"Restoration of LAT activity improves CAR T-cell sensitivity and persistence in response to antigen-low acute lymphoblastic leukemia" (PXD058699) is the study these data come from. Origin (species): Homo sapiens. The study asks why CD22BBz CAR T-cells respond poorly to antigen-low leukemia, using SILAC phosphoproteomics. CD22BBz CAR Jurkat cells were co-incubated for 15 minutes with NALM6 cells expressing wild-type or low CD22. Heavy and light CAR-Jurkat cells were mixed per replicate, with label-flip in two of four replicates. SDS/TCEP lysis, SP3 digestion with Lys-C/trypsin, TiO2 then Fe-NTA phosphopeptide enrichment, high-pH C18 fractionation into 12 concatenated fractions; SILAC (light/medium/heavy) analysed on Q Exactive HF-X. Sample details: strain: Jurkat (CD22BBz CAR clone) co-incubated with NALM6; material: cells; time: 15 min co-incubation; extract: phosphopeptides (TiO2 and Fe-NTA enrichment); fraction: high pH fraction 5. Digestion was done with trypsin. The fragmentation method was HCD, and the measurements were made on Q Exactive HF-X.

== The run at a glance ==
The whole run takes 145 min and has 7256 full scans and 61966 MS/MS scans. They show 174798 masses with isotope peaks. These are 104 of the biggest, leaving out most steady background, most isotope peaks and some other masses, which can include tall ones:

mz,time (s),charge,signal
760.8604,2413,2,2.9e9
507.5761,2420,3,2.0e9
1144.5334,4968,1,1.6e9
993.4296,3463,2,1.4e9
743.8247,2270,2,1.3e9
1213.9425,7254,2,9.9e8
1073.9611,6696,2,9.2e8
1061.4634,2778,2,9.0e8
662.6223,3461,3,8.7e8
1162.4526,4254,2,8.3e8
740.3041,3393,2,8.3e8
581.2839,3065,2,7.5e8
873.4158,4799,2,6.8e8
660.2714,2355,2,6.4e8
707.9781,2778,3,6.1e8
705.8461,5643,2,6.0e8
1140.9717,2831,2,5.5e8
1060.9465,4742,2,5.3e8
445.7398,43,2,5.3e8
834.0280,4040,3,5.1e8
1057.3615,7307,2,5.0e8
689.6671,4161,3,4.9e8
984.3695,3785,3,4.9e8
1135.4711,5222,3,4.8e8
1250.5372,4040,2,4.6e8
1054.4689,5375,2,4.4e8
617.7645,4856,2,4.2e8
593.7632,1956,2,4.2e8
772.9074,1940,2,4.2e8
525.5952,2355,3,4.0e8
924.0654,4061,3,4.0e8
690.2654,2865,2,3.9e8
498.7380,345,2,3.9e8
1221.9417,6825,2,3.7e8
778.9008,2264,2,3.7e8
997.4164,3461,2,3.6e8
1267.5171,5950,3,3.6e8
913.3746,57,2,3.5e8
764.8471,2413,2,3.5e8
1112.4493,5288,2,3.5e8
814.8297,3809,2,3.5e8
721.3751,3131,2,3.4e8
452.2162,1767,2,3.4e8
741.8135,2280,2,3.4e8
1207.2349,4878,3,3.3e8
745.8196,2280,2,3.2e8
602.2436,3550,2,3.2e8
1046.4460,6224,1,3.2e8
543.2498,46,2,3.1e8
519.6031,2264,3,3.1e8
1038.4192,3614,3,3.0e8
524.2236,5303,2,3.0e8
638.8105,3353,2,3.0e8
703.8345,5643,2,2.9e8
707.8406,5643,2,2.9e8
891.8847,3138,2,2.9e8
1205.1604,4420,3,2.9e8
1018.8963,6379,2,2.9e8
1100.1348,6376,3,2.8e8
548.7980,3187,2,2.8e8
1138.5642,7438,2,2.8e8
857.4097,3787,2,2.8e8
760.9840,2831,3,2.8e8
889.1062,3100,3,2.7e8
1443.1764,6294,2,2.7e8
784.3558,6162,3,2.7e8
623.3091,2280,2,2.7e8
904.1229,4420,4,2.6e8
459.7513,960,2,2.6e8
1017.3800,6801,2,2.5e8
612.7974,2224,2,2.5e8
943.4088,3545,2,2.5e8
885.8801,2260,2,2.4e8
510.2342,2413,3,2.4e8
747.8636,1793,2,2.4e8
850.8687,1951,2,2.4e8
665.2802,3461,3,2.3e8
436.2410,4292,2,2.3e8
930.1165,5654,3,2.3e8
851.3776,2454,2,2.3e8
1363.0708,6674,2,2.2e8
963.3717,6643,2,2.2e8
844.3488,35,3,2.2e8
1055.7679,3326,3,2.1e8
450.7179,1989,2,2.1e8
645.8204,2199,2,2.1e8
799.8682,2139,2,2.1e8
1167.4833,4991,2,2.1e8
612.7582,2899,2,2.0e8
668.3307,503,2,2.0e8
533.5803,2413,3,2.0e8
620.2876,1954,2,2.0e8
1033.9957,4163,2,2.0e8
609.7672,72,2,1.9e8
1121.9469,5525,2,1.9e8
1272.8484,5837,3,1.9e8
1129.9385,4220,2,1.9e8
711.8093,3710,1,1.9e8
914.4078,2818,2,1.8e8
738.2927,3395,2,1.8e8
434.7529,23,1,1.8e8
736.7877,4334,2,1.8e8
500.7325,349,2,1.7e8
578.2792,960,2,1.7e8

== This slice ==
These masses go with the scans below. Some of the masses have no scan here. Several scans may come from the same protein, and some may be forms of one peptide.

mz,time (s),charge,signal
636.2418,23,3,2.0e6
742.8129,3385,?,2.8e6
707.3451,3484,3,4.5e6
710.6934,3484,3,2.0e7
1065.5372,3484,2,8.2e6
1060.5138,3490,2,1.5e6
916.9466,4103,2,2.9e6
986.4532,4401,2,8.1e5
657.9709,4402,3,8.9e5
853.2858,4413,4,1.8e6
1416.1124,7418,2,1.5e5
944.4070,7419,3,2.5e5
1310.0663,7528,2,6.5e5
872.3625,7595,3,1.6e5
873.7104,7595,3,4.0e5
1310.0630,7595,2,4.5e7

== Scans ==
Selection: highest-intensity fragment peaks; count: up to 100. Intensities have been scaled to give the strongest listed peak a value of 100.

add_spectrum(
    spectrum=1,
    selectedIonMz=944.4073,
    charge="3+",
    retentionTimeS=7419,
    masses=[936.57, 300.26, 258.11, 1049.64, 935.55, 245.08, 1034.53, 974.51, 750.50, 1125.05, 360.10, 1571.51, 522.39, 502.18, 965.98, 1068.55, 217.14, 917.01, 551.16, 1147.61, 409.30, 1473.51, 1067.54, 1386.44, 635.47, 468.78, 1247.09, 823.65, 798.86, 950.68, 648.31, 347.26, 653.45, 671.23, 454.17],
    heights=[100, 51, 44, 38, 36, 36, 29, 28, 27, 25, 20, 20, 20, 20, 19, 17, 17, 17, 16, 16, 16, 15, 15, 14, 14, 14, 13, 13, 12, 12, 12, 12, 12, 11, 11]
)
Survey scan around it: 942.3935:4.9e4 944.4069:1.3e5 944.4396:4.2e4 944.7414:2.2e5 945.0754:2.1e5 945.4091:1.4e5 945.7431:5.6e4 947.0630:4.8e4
Assignment: AADEDWDS[Phospho]ELEDDLLGEDLLS[Phospho]GK[Label:2H(4)]K[Label:2H(4)]
Match confidence: fairly high
Source protein: RNA-binding protein 33 (RBM33, Q96EV2)
Peak labels: 245.08 -> internal DE, 258.11 -> b3+, 360.10 -> internal DED, 409.30 -> y4-H3PO4+, 468.78 -> y9-H3PO4++, 502.18 -> b5+, 635.47 -> y6-H3PO4+, 750.50 -> y7-H3PO4+, 965.98 -> y17-H3PO4++, 1034.53 -> y9+, 1049.64 -> y10-H3PO4+, 1147.61 -> y10+, 1473.51 -> b13-H3PO4+, 1571.51 -> b13+

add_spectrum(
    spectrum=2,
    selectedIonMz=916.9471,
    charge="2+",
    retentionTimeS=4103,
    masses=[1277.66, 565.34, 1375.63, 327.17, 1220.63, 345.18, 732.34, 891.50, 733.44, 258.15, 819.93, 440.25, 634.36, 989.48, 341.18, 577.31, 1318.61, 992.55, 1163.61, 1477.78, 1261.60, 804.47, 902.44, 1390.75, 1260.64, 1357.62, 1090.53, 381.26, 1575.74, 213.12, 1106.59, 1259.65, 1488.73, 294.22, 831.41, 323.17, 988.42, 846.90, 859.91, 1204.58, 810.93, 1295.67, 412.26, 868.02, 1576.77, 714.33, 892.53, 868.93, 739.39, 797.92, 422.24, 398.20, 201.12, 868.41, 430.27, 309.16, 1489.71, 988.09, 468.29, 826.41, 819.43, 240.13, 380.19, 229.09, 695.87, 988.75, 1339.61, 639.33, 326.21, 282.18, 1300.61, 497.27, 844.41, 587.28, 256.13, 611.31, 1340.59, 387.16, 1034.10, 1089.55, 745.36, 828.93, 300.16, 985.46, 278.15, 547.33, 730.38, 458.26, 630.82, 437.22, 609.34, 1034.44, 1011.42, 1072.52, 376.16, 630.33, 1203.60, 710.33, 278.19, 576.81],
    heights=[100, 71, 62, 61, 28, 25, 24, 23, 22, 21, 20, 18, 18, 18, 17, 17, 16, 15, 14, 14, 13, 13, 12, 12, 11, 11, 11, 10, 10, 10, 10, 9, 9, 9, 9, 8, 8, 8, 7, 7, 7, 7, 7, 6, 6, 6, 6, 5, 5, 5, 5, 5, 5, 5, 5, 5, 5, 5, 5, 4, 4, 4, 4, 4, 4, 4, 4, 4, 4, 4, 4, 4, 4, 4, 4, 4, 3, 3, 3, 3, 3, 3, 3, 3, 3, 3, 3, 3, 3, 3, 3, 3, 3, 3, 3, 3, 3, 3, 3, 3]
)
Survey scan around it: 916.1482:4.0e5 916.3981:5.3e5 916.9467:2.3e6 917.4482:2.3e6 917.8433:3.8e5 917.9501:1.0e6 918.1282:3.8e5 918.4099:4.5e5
Assignment: SAVSIGGGNTSAVS[Phospho]PSSIR[Label:13C(6)]
Match confidence: high
Source protein: Zinc finger MYM-type protein 6 (ZMYM6, O95789)
Peak labels: 201.12 -> internal SI, 229.09 -> internal GGN, 240.13 -> b3-H2O+, 258.15 -> b3+, 294.22 -> y2+, 327.17 -> b4-H2O+, 345.18 -> b4+, 381.26 -> y3+, 430.27 -> a5+, 440.25 -> b5-H2O+, 458.26 -> b5+, 468.29 -> y4+, 497.27 -> b6-H2O+, 547.33 -> y5-H2O+, 565.34 -> y5+, 611.31 -> b8-H2O+, 634.36 -> y6-H3PO4+, 639.33 -> y14-H3PO4++, 695.87 -> y15-H3PO4++, 714.33 -> y6-H2O+, 732.34 -> y6+, 733.44 -> y7-H3PO4+, 739.39 -> y16-H3PO4++, 804.47 -> y8-H3PO4+, 826.41 -> b10-H2O+, 831.41 -> y7+, 844.41 -> b10+, 891.50 -> y9-H3PO4+, 902.44 -> y8+, 985.46 -> b12-NH3+, 989.48 -> y9+, 992.55 -> y10-H3PO4+, 1072.52 -> y10-H2O+, 1090.53 -> y10+, 1106.59 -> y11-H3PO4+, 1163.61 -> y12-H3PO4+, 1204.58 -> y11+, 1220.63 -> y13-H3PO4+, 1261.60 -> y12+, 1277.66 -> y14-H3PO4+, 1300.61 -> y13-H2O+, 1318.61 -> y13+, 1357.62 -> y14-H2O+, 1375.63 -> y14+, 1390.75 -> y15-H3PO4+, 1477.78 -> y16-H3PO4+, 1488.73 -> y15+, 1575.74 -> y16+

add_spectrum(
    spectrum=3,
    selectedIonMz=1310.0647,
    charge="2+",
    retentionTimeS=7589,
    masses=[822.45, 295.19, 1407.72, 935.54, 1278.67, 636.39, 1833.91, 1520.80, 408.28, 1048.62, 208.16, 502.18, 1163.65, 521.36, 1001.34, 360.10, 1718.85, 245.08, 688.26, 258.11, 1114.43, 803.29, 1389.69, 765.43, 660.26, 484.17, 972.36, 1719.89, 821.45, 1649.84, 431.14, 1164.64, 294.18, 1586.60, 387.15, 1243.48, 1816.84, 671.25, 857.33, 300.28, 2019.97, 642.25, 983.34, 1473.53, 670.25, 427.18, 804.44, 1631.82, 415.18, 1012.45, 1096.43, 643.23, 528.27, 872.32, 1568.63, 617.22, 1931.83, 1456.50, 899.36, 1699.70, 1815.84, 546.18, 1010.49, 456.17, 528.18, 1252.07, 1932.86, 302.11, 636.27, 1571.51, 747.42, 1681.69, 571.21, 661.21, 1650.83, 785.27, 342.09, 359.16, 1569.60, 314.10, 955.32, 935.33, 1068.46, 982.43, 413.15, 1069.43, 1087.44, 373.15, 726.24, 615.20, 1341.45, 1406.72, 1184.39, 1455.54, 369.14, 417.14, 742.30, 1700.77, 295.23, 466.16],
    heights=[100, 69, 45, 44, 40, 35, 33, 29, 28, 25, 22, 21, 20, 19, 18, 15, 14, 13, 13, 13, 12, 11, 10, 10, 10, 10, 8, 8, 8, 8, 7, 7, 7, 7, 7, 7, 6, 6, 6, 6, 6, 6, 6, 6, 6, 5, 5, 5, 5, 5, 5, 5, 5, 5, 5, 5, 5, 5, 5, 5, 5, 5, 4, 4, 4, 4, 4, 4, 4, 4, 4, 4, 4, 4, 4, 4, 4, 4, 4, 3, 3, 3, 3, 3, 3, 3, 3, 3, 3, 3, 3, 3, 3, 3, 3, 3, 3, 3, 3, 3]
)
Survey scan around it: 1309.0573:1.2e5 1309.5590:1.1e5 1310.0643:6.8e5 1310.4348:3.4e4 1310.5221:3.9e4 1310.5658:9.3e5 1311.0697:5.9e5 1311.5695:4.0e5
Against scan 1, this peptide measures about 212.09 Da lighter. Recurring here: that scan's b3+, b5+ and b13+. Moved by the same mass: scan 1's y9+ to 822.45 (y8+ here), y10+ to 935.54 (y9+ here).
Assignment: AADEDWDS[Phospho]ELEDDLLGEDLLSGK[Label:2H(4)]
Match confidence: high
Source protein: RNA-binding protein 33 (RBM33, Q96EV2)
Peak labels: 208.16 -> y2+, 245.08 -> internal DE, 258.11 -> b3+, 295.19 -> y3+, 342.09 -> internal DED-H2O, 359.16 -> a4+, 360.10 -> internal DED, 369.14 -> b4-H2O+, 387.15 -> b4+, 408.28 -> y4+, 415.18 -> internal LGED, 417.14 -> internal DWD, 431.14 -> internal ADED, 484.17 -> b5-H2O+, 502.18 -> b5+, 521.36 -> y5+, 546.18 -> internal DEDW, 636.39 -> y6+, 660.26 -> a6+, 670.25 -> b6-H2O+, 688.26 -> b6+, 747.42 -> y7-H2O+, 765.43 -> y7+, 785.27 -> b7-H2O+, 803.29 -> b7+, 804.44 -> y8-H2O+, 822.45 -> y8+, 935.54 -> y9+, 1001.34 -> b9-H3PO4+, 1010.49 -> y18-H3PO4++, 1048.62 -> y10+, 1114.43 -> b10-H3PO4+, 1163.65 -> y11+, 1243.48 -> b11-H3PO4+, 1278.67 -> y12+, 1341.45 -> b11+, 1389.69 -> y13-H2O+, 1407.72 -> y13+, 1473.53 -> b13-H3PO4+, 1520.80 -> y14+, 1571.51 -> b13+, 1586.60 -> b14-H3PO4+, 1631.82 -> y15-H2O+, 1649.84 -> y15+, 1699.70 -> b15-H3PO4+, 1718.85 -> y16-H3PO4+, 1816.84 -> y16+, 1833.91 -> y17-H3PO4+, 2019.97 -> y18-H3PO4+

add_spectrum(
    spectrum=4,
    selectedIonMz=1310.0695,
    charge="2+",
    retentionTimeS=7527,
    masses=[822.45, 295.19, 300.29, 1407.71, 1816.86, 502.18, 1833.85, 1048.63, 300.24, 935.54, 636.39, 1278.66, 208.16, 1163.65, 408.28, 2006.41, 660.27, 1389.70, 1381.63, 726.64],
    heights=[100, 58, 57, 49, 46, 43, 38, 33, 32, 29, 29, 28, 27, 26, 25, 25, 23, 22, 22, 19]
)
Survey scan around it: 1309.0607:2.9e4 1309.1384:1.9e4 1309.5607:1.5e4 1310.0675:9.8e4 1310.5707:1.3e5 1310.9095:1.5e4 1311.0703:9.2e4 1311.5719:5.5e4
Same precursor as scan 3. Shared peaks include that scan's y6+, y8+, y9+, y10+, y11+, y12+, y13+ and y16+.
Assignment: AADEDWDS[Phospho]ELEDDLLGEDLLSGK[Label:2H(4)]
Match confidence: fairly high
Source protein: RNA-binding protein 33 (RBM33, Q96EV2)
Peak labels: 208.16 -> y2+, 295.19 -> y3+, 408.28 -> y4+, 502.18 -> b5+, 636.39 -> y6+, 822.45 -> y8+, 935.54 -> y9+, 1048.63 -> y10+, 1163.65 -> y11+, 1278.66 -> y12+, 1389.70 -> y13-H2O+, 1407.71 -> y13+, 1816.86 -> y16+

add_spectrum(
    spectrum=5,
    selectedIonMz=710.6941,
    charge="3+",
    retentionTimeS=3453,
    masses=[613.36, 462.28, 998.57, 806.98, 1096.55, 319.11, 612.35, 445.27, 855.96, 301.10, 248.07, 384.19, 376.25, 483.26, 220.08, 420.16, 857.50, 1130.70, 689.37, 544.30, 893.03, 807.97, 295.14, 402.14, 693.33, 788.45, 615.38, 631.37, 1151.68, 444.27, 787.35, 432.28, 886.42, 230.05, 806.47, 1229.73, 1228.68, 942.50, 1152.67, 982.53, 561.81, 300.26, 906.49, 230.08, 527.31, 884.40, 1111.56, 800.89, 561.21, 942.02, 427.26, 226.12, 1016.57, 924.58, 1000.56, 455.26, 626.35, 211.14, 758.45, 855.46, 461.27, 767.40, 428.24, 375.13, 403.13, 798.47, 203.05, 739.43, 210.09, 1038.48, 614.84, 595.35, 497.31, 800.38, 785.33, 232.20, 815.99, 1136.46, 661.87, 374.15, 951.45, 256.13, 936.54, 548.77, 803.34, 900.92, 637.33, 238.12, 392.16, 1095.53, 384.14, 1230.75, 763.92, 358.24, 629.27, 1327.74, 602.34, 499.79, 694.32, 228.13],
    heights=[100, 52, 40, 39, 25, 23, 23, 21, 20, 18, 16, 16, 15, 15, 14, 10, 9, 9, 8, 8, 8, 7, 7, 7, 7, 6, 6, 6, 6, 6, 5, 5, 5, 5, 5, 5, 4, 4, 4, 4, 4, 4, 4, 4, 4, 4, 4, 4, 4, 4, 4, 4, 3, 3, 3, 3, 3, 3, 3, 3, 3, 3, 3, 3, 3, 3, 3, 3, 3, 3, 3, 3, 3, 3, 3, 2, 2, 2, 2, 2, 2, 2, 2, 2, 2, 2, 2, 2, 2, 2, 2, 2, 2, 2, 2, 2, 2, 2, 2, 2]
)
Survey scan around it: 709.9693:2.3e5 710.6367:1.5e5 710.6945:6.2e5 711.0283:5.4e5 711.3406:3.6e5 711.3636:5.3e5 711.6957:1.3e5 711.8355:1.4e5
Assignment: C[Carbamidomethyl]SATPSAQVK[Label:2H(4)]PIVSAS[Phospho]PPSR[Label:13C(6)]
Match confidence: high
Source protein: RNA-binding protein 33 (RBM33, Q96EV2)
Peak labels: 211.14 -> internal PI, 220.08 -> a2+, 228.13 -> internal QV, 232.20 -> internal VK[Label:2H(4)], 238.12 -> internal PSA-H2O, 248.07 -> b2+, 256.13 -> internal PSA, 301.10 -> b3-H2O+, 319.11 -> b3+, 384.19 -> internal PSAQ, 392.16 -> a4+, 402.14 -> b4-H2O+, 420.16 -> b4+, 444.27 -> y4-H2O+, 462.28 -> y4+, 483.26 -> internal PSAQV, 499.79 -> y10-H3PO4++, 548.77 -> y10++, 602.34 -> y6-H3PO4+, 614.84 -> y11++, 615.38 -> y12-H3PO4++, 629.27 -> y5+, 689.37 -> y7-H3PO4+, 758.45 -> y15-H3PO4++, 763.92 -> y14++, 785.33 -> b8-H2O+, 787.35 -> y7+, 788.45 -> y8-H3PO4+, 803.34 -> b8+, 806.98 -> y16-H3PO4++, 855.96 -> y16++, 857.50 -> y17-H3PO4++, 884.40 -> b9-H2O+, 886.42 -> y8+, 893.03 -> y18-H3PO4++, 906.49 -> y17++, 936.54 -> y19-H3PO4++, 942.02 -> y18++, 998.57 -> y10-H3PO4+, 1096.55 -> y10+, 1130.70 -> y11-H3PO4+, 1228.68 -> y11+, 1327.74 -> y12+

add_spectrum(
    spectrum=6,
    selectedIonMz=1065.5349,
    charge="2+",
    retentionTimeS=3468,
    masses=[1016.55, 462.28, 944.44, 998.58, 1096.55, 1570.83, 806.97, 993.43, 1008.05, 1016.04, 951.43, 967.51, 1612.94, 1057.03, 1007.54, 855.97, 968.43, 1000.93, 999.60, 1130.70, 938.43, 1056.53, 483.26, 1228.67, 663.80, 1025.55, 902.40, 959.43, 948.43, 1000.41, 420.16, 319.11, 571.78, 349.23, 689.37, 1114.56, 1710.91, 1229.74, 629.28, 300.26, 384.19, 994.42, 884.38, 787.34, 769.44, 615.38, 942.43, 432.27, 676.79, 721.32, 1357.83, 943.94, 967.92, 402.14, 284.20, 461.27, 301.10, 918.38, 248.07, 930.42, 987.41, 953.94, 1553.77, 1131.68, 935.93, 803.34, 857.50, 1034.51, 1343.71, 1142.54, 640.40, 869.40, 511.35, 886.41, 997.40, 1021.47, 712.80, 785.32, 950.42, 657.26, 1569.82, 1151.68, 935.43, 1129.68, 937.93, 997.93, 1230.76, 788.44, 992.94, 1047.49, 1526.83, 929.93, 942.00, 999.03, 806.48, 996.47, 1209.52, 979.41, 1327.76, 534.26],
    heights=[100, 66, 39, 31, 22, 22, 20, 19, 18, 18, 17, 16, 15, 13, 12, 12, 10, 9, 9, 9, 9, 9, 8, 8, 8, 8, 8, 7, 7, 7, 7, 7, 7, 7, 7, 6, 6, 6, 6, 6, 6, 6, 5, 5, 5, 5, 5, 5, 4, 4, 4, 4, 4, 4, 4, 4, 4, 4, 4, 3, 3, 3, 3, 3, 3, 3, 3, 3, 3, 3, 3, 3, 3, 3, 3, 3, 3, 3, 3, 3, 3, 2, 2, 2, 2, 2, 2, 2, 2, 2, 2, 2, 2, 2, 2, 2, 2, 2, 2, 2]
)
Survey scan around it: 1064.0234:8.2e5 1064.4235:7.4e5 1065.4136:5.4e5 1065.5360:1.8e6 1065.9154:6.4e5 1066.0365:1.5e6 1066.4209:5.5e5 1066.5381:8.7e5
The same neutral mass as scan 5, at another charge and at about the same time. Recurring here: scan 5's y5+, y7+, y8+, y10+, y11+, y12+, y16++ and y18++.
Assignment: C[Carbamidomethyl]SATPSAQVK[Label:2H(4)]PIVSAS[Phospho]PPSR[Label:13C(6)]
Match confidence: fairly high
Source protein: RNA-binding protein 33 (RBM33, Q96EV2)
Peak labels: 248.07 -> b2+, 301.10 -> b3-H2O+, 319.11 -> b3+, 384.19 -> internal PSAQ, 402.14 -> b4-H2O+, 420.16 -> b4+, 462.28 -> y4+, 483.26 -> internal PSAQV, 615.38 -> y12-H3PO4++, 629.28 -> y5+, 657.26 -> b7-H2O+, 689.37 -> y7-H3PO4+, 785.32 -> b8-H2O+, 787.34 -> y7+, 788.44 -> y8-H3PO4+, 803.34 -> b8+, 806.97 -> y16-H3PO4++, 855.97 -> y16++, 857.50 -> y17-H3PO4++, 869.40 -> y8-NH3+, 884.38 -> b9-H2O+, 886.41 -> y8+, 902.40 -> b9+, 942.00 -> y18++, 998.58 -> y10-H3PO4+, 1016.55 -> p-H3PO4++, 1034.51 -> b10+, 1056.53 -> p-H2O++, 1057.03 -> p-NH3++, 1096.55 -> y10+, 1114.56 -> b11-NH3+, 1130.70 -> y11-H3PO4+, 1228.67 -> y11+, 1229.74 -> y12-H3PO4+, 1327.76 -> y12+, 1343.71 -> b13+, 1357.83 -> y13-H3PO4+, 1526.83 -> y14+, 1570.83 -> b16-H3PO4+, 1612.94 -> y16-H3PO4+, 1710.91 -> y16+

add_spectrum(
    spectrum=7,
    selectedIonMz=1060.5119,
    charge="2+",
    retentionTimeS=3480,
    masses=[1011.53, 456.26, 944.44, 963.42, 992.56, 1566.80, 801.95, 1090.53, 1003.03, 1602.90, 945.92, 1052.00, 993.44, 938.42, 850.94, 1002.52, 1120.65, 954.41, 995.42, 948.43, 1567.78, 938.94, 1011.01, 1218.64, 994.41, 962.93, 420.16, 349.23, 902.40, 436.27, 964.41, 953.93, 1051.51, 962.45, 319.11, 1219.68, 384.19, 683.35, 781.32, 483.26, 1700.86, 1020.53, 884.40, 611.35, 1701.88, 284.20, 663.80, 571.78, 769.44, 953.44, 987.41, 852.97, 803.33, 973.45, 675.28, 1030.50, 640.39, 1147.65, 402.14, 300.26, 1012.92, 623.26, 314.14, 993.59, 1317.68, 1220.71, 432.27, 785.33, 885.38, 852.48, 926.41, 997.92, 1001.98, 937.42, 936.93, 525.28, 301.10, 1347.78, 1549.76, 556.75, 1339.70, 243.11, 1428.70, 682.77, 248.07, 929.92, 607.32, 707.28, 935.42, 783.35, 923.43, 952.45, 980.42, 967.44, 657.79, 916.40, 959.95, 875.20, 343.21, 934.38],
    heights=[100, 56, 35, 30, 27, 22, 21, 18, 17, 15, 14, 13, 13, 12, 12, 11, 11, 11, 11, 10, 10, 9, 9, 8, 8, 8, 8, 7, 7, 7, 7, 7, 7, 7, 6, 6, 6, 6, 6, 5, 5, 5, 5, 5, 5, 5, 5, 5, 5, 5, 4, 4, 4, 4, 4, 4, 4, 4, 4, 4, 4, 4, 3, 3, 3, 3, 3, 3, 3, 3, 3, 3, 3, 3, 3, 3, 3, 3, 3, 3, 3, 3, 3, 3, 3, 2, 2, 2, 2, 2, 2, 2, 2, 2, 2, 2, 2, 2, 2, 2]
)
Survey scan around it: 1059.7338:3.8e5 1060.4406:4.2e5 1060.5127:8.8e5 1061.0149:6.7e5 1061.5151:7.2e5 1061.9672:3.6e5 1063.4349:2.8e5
Relative to scan 6, this peptide measures about 10.05 Da lighter. The peaks in common include scan 6's b2+, b3+, b4+, b8+ and b9+. Moved by the same mass, divided by the ion's charge: that scan's y11+ to 1218.64, y16+ to 1700.86, y16++ to 850.94.
Assignment: C[Carbamidomethyl]SATPSAQVKPIVSAS[Phospho]PPSR
Match confidence: high
Source protein: RNA-binding protein 33 (RBM33, Q96EV2)
Peak labels: 248.07 -> b2+, 301.10 -> b3-H2O+, 319.11 -> b3+, 384.19 -> internal PSAQ, 402.14 -> b4-H2O+, 420.16 -> b4+, 456.26 -> y4+, 483.26 -> internal PSAQV, 525.28 -> y5-H3PO4+, 611.35 -> internal PSAQVK, 623.26 -> y5+, 675.28 -> b7+, 683.35 -> y7-H3PO4+, 781.32 -> y7+, 785.33 -> b8-H2O+, 801.95 -> y16-H3PO4++, 803.33 -> b8+, 850.94 -> y16++, 852.48 -> y17-H3PO4++, 884.40 -> b9-H2O+, 885.38 -> b9-NH3+, 902.40 -> b9+, 929.92 -> b18++, 973.45 -> b19++, 992.56 -> y10-H3PO4+, 1011.53 -> p-H3PO4++, 1030.50 -> b10+, 1051.51 -> p-H2O++, 1052.00 -> p-NH3++, 1090.53 -> y10+, 1120.65 -> y11-H3PO4+, 1218.64 -> y11+, 1317.68 -> y12+, 1339.70 -> b13+, 1347.78 -> y13-H3PO4+, 1428.70 -> y13-NH3+, 1566.80 -> b16-H3PO4+, 1602.90 -> y16-H3PO4+, 1700.86 -> y16+

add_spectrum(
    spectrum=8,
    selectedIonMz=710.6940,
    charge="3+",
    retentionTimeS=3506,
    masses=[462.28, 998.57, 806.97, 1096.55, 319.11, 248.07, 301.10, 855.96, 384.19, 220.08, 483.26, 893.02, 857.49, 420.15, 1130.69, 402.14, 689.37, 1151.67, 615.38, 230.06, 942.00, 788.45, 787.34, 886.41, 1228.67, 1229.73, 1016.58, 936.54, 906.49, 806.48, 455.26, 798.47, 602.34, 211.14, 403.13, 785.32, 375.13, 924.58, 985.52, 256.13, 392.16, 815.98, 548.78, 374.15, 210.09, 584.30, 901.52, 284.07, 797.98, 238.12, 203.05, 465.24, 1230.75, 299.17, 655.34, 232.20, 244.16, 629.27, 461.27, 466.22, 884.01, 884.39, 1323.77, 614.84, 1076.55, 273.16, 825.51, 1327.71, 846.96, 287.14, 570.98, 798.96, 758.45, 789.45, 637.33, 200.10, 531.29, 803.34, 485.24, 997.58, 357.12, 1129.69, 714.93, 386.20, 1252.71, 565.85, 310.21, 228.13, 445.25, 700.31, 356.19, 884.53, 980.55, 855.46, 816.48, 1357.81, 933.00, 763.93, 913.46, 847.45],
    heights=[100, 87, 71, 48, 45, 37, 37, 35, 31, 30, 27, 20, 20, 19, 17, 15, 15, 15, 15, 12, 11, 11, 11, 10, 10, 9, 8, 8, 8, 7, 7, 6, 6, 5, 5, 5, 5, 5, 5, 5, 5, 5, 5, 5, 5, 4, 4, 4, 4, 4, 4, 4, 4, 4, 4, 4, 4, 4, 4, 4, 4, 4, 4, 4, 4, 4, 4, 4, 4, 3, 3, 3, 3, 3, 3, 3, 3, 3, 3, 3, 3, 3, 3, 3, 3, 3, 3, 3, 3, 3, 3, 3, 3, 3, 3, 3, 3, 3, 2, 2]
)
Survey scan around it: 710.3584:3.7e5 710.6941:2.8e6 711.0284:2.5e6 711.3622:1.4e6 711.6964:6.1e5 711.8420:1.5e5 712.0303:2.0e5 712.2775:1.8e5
The same precursor as scan 5. The peaks in common include that scan's y10+, y10++, y11+, y11++, y14++, y16++, y17++ and y18++.
Assignment: C[Carbamidomethyl]SATPSAQVK[Label:2H(4)]PIVSAS[Phospho]PPSR[Label:13C(6)]
Match confidence: high
Source protein: RNA-binding protein 33 (RBM33, Q96EV2)
Peak labels: 200.10 -> internal AQ, 211.14 -> internal PI, 220.08 -> a2+, 228.13 -> internal QV, 230.06 -> b2-H2O+, 232.20 -> internal VK[Label:2H(4)], 238.12 -> internal PSA-H2O, 248.07 -> b2+, 256.13 -> internal PSA, 287.14 -> internal SAQ, 299.17 -> internal AQV, 301.10 -> b3-H2O+, 310.21 -> internal PIV, 319.11 -> b3+, 384.19 -> internal PSAQ, 386.20 -> internal SAQV, 392.16 -> a4+, 402.14 -> b4-H2O+, 420.15 -> b4+, 445.25 -> y4-NH3+, 462.28 -> y4+, 483.26 -> internal PSAQV, 531.29 -> y5-H3PO4+, 548.78 -> y10++, 565.85 -> y11-H3PO4++, 602.34 -> y6-H3PO4+, 614.84 -> y11++, 615.38 -> internal PSAQVK[Label:2H(4)], 629.27 -> y5+, 689.37 -> y7-H3PO4+, 700.31 -> y6+, 714.93 -> y14-H3PO4++, 758.45 -> y15-H3PO4++, 763.93 -> y14++, 785.32 -> b8-H2O+, 787.34 -> y7+, 803.34 -> b8+, 806.97 -> y16-H3PO4++, 846.96 -> y16-H2O++, 847.45 -> y16-NH3++, 855.96 -> y16++, 857.49 -> y17-H3PO4++, 884.39 -> b9-H2O+, 886.41 -> y8+, 893.02 -> y18-H3PO4++, 901.52 -> y9-H3PO4+, 906.49 -> y17++, 933.00 -> y18-H2O++, 936.54 -> y19-H3PO4++, 942.00 -> y18++, 985.52 -> y19++, 998.57 -> y10-H3PO4+, 1096.55 -> y10+, 1130.69 -> y11-H3PO4+, 1228.67 -> y11+, 1357.81 -> y13-H3PO4+

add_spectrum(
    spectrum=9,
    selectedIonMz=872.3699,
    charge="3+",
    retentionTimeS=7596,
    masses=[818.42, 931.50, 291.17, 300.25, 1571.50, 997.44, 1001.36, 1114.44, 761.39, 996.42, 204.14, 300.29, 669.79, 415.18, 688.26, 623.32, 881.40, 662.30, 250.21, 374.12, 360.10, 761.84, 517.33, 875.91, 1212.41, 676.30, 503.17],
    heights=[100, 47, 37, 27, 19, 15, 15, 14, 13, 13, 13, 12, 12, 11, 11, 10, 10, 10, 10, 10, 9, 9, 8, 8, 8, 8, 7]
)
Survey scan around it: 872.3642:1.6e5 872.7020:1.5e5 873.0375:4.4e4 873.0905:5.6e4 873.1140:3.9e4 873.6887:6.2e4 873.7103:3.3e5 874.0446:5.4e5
Compared with scan 3, the neutral mass is about 4.03 Da lighter. The peaks in common include that scan's b6+ and b13+. Moved by the same mass: that scan's y2+ to 204.14, y3+ to 291.17, y5+ to 517.33, y8+ to 818.42, y9+ to 931.50.
Assignment: AADEDWDS[Phospho]ELEDDLLGEDLLSGK
Match confidence: fairly high
Source protein: RNA-binding protein 33 (RBM33, Q96EV2)
Peak labels: 204.14 -> y2+, 291.17 -> y3+, 360.10 -> internal DED, 415.18 -> internal LGED, 517.33 -> y5+, 688.26 -> b6+, 818.42 -> y8+, 931.50 -> y9+, 1001.36 -> b9-H3PO4+, 1114.44 -> b10-H3PO4+, 1212.41 -> b10+, 1571.50 -> b13+

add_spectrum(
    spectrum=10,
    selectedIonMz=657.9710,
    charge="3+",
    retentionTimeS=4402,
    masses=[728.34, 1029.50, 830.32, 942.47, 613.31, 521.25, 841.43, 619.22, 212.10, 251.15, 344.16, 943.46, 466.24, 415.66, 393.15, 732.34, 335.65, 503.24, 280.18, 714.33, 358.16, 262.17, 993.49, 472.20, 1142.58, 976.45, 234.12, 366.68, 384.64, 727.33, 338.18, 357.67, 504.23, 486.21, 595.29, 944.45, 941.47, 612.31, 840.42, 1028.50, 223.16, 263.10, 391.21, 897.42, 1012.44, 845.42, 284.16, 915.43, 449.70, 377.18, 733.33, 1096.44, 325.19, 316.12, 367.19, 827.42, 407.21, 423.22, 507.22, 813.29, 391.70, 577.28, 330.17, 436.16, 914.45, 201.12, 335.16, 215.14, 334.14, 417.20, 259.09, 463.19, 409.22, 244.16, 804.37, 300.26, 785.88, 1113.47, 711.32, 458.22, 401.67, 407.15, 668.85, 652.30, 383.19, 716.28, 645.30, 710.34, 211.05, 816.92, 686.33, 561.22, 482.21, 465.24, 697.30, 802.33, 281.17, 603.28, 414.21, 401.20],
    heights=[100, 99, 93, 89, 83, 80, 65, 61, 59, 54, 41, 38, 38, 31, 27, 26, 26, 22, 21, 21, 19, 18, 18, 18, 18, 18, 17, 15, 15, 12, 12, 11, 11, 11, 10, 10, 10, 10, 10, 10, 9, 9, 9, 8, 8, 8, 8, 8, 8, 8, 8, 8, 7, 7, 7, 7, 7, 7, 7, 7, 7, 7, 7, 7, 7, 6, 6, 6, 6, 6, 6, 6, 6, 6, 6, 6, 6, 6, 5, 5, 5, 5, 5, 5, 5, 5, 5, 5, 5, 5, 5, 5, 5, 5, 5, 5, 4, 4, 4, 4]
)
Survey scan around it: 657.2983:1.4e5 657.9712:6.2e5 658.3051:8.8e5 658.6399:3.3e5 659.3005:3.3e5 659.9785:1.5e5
Assignment: LHSS[Phospho]NPNLSTLDFGEEK[Label:2H(4)]
Match confidence: fairly high
Next best: LHS[Phospho]SNPNLSTLDFGEEK[Label:2H(4)] [very low]
Localization is not certain.
Source protein: Oxysterol-binding protein-related protein 3 (OSBPL3, Q9H4L5)
Peak labels under the best match: 201.12 -> internal LS, 212.10 -> internal NP, 215.14 -> internal TL, 223.16 -> a2+, 251.15 -> b2+, 259.09 -> internal EE, 262.17 -> y2-H2O+, 263.10 -> internal DF, 280.18 -> y2+, 316.12 -> internal GEE, 325.19 -> internal PNL, 330.17 -> internal TLD, 334.14 -> internal FGE, 338.18 -> b3+, 366.68 -> b7-H3PO4++, 391.21 -> y3-H2O+, 407.15 -> b7-NH3++, 407.21 -> b4-H3PO4+, 409.22 -> y3+, 415.66 -> b7++, 417.20 -> internal STLD, 423.22 -> b8-H3PO4++, 463.19 -> internal FGEE, 466.24 -> y4+, 472.20 -> b8++, 521.25 -> b5-H3PO4+, 613.31 -> y5+, 619.22 -> b5+, 652.30 -> p-NH3+++, 710.34 -> y6-H2O+, 711.32 -> y6-NH3+, 716.28 -> b6+, 728.34 -> y6+, 732.34 -> b7-H3PO4+, 802.33 -> a7+, 813.29 -> b7-NH3+, 830.32 -> b7+, 841.43 -> y7+, 845.42 -> b8-H3PO4+, 942.47 -> y8+, 1029.50 -> y9+, 1113.47 -> b10-H2O+, 1142.58 -> y10+

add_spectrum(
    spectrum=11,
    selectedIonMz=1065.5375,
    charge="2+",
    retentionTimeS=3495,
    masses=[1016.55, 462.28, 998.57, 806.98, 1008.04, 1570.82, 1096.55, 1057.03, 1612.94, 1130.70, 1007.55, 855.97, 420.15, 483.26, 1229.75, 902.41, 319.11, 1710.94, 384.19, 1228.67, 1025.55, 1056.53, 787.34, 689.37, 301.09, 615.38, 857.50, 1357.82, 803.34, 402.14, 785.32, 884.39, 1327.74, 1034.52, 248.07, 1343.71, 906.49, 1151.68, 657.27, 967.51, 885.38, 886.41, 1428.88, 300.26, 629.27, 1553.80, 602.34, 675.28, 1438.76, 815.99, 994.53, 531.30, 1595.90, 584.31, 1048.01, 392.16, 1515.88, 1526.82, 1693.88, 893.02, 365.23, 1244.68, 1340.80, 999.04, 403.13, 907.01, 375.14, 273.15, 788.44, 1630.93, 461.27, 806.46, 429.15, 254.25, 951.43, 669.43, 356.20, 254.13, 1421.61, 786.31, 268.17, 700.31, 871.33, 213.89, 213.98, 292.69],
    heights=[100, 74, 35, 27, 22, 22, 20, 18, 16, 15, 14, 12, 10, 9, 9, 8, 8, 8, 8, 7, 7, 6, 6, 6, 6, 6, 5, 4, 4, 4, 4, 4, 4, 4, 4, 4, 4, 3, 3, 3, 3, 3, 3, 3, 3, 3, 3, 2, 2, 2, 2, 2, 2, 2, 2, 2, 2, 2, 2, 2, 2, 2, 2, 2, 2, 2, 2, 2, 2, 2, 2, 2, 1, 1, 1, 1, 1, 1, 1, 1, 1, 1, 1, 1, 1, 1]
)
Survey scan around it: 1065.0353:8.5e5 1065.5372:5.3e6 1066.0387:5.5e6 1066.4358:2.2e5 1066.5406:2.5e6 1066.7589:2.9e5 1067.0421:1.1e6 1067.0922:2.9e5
Same neutral mass as scan 5, at another charge. Shared peaks include that scan's y5+, y7+, y8+, y10+, y11+, y12+, y16++ and y17++.
Assignment: C[Carbamidomethyl]SATPSAQVK[Label:2H(4)]PIVSAS[Phospho]PPSR[Label:13C(6)]
Match confidence: high
Source protein: RNA-binding protein 33 (RBM33, Q96EV2)
Peak labels: 248.07 -> b2+, 268.17 -> y2+, 301.09 -> b3-H2O+, 319.11 -> b3+, 365.23 -> y3+, 384.19 -> internal PSAQ, 392.16 -> a4+, 402.14 -> b4-H2O+, 420.15 -> b4+, 462.28 -> y4+, 483.26 -> internal PSAQV, 531.30 -> y5-H3PO4+, 602.34 -> y6-H3PO4+, 615.38 -> y12-H3PO4++, 629.27 -> y5+, 657.27 -> b7-H2O+, 675.28 -> b7+, 689.37 -> y7-H3PO4+, 700.31 -> y6+, 785.32 -> b8-H2O+, 786.31 -> b8-NH3+, 787.34 -> y7+, 788.44 -> y8-H3PO4+, 803.34 -> b8+, 806.98 -> y16-H3PO4++, 855.97 -> y16++, 857.50 -> y17-H3PO4++, 884.39 -> b9-H2O+, 885.38 -> b9-NH3+, 886.41 -> y8+, 893.02 -> y18-H3PO4++, 902.41 -> b9+, 906.49 -> y17++, 998.57 -> y10-H3PO4+, 1016.55 -> p-H3PO4++, 1034.52 -> b10+, 1056.53 -> p-H2O++, 1057.03 -> p-NH3++, 1096.55 -> y10+, 1130.70 -> y11-H3PO4+, 1228.67 -> y11+, 1229.75 -> y12-H3PO4+, 1244.68 -> b12+, 1327.74 -> y12+, 1343.71 -> b13+, 1357.82 -> y13-H3PO4+, 1428.88 -> y14-H3PO4+, 1438.76 -> y13-NH3+, 1515.88 -> y15-H3PO4+, 1526.82 -> y14+, 1570.82 -> b16-H3PO4+, 1612.94 -> y16-H3PO4+, 1693.88 -> y16-NH3+, 1710.94 -> y16+

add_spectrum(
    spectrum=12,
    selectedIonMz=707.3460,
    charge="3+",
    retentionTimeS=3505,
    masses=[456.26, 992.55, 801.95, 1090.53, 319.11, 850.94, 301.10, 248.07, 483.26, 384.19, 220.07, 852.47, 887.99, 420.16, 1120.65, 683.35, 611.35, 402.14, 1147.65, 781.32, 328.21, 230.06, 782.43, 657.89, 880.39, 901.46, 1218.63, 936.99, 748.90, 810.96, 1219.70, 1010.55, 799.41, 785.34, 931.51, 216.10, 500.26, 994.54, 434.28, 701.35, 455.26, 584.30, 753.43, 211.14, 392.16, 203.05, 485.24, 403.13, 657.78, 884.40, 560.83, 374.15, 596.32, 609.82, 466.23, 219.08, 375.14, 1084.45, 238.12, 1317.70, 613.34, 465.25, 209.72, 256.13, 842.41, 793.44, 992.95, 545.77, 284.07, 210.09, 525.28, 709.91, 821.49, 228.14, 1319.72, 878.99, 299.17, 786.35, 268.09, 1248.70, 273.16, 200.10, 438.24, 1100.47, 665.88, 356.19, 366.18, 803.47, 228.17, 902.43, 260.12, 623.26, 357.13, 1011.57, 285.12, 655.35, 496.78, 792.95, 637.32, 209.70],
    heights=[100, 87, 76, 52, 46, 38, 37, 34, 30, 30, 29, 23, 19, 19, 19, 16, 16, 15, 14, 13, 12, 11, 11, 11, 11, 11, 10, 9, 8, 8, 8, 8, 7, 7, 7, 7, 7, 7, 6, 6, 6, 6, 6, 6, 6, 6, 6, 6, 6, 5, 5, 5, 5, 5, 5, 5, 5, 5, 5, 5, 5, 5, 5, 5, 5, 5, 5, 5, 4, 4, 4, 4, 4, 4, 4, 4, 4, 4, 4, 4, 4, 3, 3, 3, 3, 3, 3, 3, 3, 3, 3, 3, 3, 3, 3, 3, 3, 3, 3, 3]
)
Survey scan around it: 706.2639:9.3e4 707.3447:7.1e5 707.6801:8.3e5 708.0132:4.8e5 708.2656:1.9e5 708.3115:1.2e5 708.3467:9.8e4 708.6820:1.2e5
The same neutral mass as scan 7, at another charge and at about the same time. Shared peaks include scan 7's b4+, y4+, y5+, y7+, y10+, y11+, y12+ and y16++.
Assignment: C[Carbamidomethyl]SATPSAQVKPIVSAS[Phospho]PPSR
Match confidence: high
Source protein: RNA-binding protein 33 (RBM33, Q96EV2)
Peak labels: 200.10 -> internal AQ, 211.14 -> internal PI, 220.07 -> a2+, 228.14 -> internal QV, 228.17 -> internal VK, 230.06 -> b2-H2O+, 238.12 -> internal PSA-H2O, 248.07 -> b2+, 256.13 -> internal PSA, 260.12 -> internal SAT, 299.17 -> internal AQV, 301.10 -> b3-H2O+, 319.11 -> b3+, 384.19 -> internal PSAQ, 392.16 -> a4+, 402.14 -> b4-H2O+, 420.16 -> b4+, 438.24 -> y4-H2O+, 456.26 -> y4+, 483.26 -> internal PSAQV, 496.78 -> y10-H3PO4++, 525.28 -> y5-H3PO4+, 545.77 -> y10++, 560.83 -> y11-H3PO4++, 596.32 -> y6-H3PO4+, 609.82 -> y11++, 611.35 -> internal PSAQVK, 623.26 -> y5+, 683.35 -> y7-H3PO4+, 701.35 -> p-H2O+++, 709.91 -> y14-H3PO4++, 753.43 -> y15-H3PO4++, 781.32 -> y7+, 785.34 -> b8-H2O+, 801.95 -> y16-H3PO4++, 850.94 -> y16++, 852.47 -> y17-H3PO4++, 880.39 -> y8+, 884.40 -> b9-H2O+, 887.99 -> y18-H3PO4++, 901.46 -> y17++, 931.51 -> y19-H3PO4++, 936.99 -> y18++, 992.55 -> y10-H3PO4+, 1090.53 -> y10+, 1120.65 -> y11-H3PO4+, 1218.63 -> y11+, 1317.70 -> y12+

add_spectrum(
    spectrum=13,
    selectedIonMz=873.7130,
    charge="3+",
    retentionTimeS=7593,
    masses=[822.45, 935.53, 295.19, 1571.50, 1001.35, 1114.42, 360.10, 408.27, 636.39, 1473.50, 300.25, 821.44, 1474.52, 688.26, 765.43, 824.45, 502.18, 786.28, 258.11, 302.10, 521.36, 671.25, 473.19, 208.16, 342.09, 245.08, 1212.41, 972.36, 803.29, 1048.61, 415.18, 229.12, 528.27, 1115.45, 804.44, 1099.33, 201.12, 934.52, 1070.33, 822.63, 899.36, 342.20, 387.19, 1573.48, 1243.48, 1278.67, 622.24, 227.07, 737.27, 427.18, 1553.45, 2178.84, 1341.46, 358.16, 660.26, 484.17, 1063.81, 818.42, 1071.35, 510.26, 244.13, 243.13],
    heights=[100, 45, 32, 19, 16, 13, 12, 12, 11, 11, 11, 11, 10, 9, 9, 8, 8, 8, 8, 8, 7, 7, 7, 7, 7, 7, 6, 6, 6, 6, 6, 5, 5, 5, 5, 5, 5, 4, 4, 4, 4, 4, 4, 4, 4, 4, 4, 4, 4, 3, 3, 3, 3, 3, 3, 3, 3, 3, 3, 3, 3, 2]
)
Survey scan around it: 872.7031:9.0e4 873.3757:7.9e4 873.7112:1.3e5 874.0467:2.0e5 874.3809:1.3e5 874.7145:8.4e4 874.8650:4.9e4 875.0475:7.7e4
Same neutral mass as scan 3, at another charge and at about the same time. Shared peaks include that scan's y4+, y5+, y6+, y7+, y8+, y9+, y10+ and y12+.
Assignment: AADEDWDS[Phospho]ELEDDLLGEDLLSGK[Label:2H(4)]
Match confidence: high
Source protein: RNA-binding protein 33 (RBM33, Q96EV2)
Peak labels: 201.12 -> internal LS, 208.16 -> y2+, 227.07 -> internal DE-H2O, 229.12 -> internal DL, 243.13 -> internal EL, 245.08 -> internal DE, 258.11 -> b3+, 295.19 -> y3+, 302.10 -> internal GED, 342.09 -> internal DED-H2O, 342.20 -> internal DLL, 358.16 -> internal LED, 360.10 -> internal DED, 408.27 -> y4+, 415.18 -> internal LGED, 473.19 -> internal LEDD, 484.17 -> b5-H2O+, 502.18 -> b5+, 521.36 -> y5+, 636.39 -> y6+, 660.26 -> a6+, 688.26 -> b6+, 765.43 -> y7+, 803.29 -> b7+, 804.44 -> y8-H2O+, 822.45 -> y8+, 935.53 -> y9+, 1001.35 -> b9-H3PO4+, 1048.61 -> y10+, 1099.33 -> b9+, 1114.42 -> b10-H3PO4+, 1212.41 -> b10+, 1243.48 -> b11-H3PO4+, 1278.67 -> y12+, 1341.46 -> b11+, 1571.50 -> b13+

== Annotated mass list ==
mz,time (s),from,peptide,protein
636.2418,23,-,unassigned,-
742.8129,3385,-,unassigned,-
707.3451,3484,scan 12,C[Carbamidomethyl]SATPSAQVKPIVSAS[Phospho]PPSR,RBM33
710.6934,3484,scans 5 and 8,C[Carbamidomethyl]SATPSAQVK[Label:2H(4)]PIVSAS[Phospho]PPSR[Label:13C(6)],RBM33
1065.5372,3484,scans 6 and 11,C[Carbamidomethyl]SATPSAQVK[Label:2H(4)]PIVSAS[Phospho]PPSR[Label:13C(6)],RBM33
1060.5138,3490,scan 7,C[Carbamidomethyl]SATPSAQVKPIVSAS[Phospho]PPSR,RBM33
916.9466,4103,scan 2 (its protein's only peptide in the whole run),SAVSIGGGNTSAVS[Phospho]PSSIR[Label:13C(6)],ZMYM6 (rests on one peptide)
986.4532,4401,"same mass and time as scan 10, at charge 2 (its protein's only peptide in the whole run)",LHSS[Phospho]NPNLSTLDFGEEK[Label:2H(4)] (site uncertain),OSBPL3 (rests on one peptide)
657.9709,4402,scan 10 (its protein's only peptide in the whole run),LHSS[Phospho]NPNLSTLDFGEEK[Label:2H(4)] (site uncertain),OSBPL3 (rests on one peptide)
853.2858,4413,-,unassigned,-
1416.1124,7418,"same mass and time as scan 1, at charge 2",AADEDWDS[Phospho]ELEDDLLGEDLLS[Phospho]GK[Label:2H(4)]K[Label:2H(4)],RBM33
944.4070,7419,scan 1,AADEDWDS[Phospho]ELEDDLLGEDLLS[Phospho]GK[Label:2H(4)]K[Label:2H(4)],RBM33
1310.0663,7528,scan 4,AADEDWDS[Phospho]ELEDDLLGEDLLSGK[Label:2H(4)],RBM33
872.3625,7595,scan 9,AADEDWDS[Phospho]ELEDDLLGEDLLSGK,RBM33
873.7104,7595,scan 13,AADEDWDS[Phospho]ELEDDLLGEDLLSGK[Label:2H(4)],RBM33
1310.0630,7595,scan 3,AADEDWDS[Phospho]ELEDDLLGEDLLSGK[Label:2H(4)],RBM33

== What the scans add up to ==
- Scans 1, 3, 4, 5, 6, 7, 8, 9, 11, 12 and 13: 3 peptides of RNA-binding protein 33 (RBM33, Q96EV2). These scans cover residues 34-57 and 726-745 of its 1170 residues.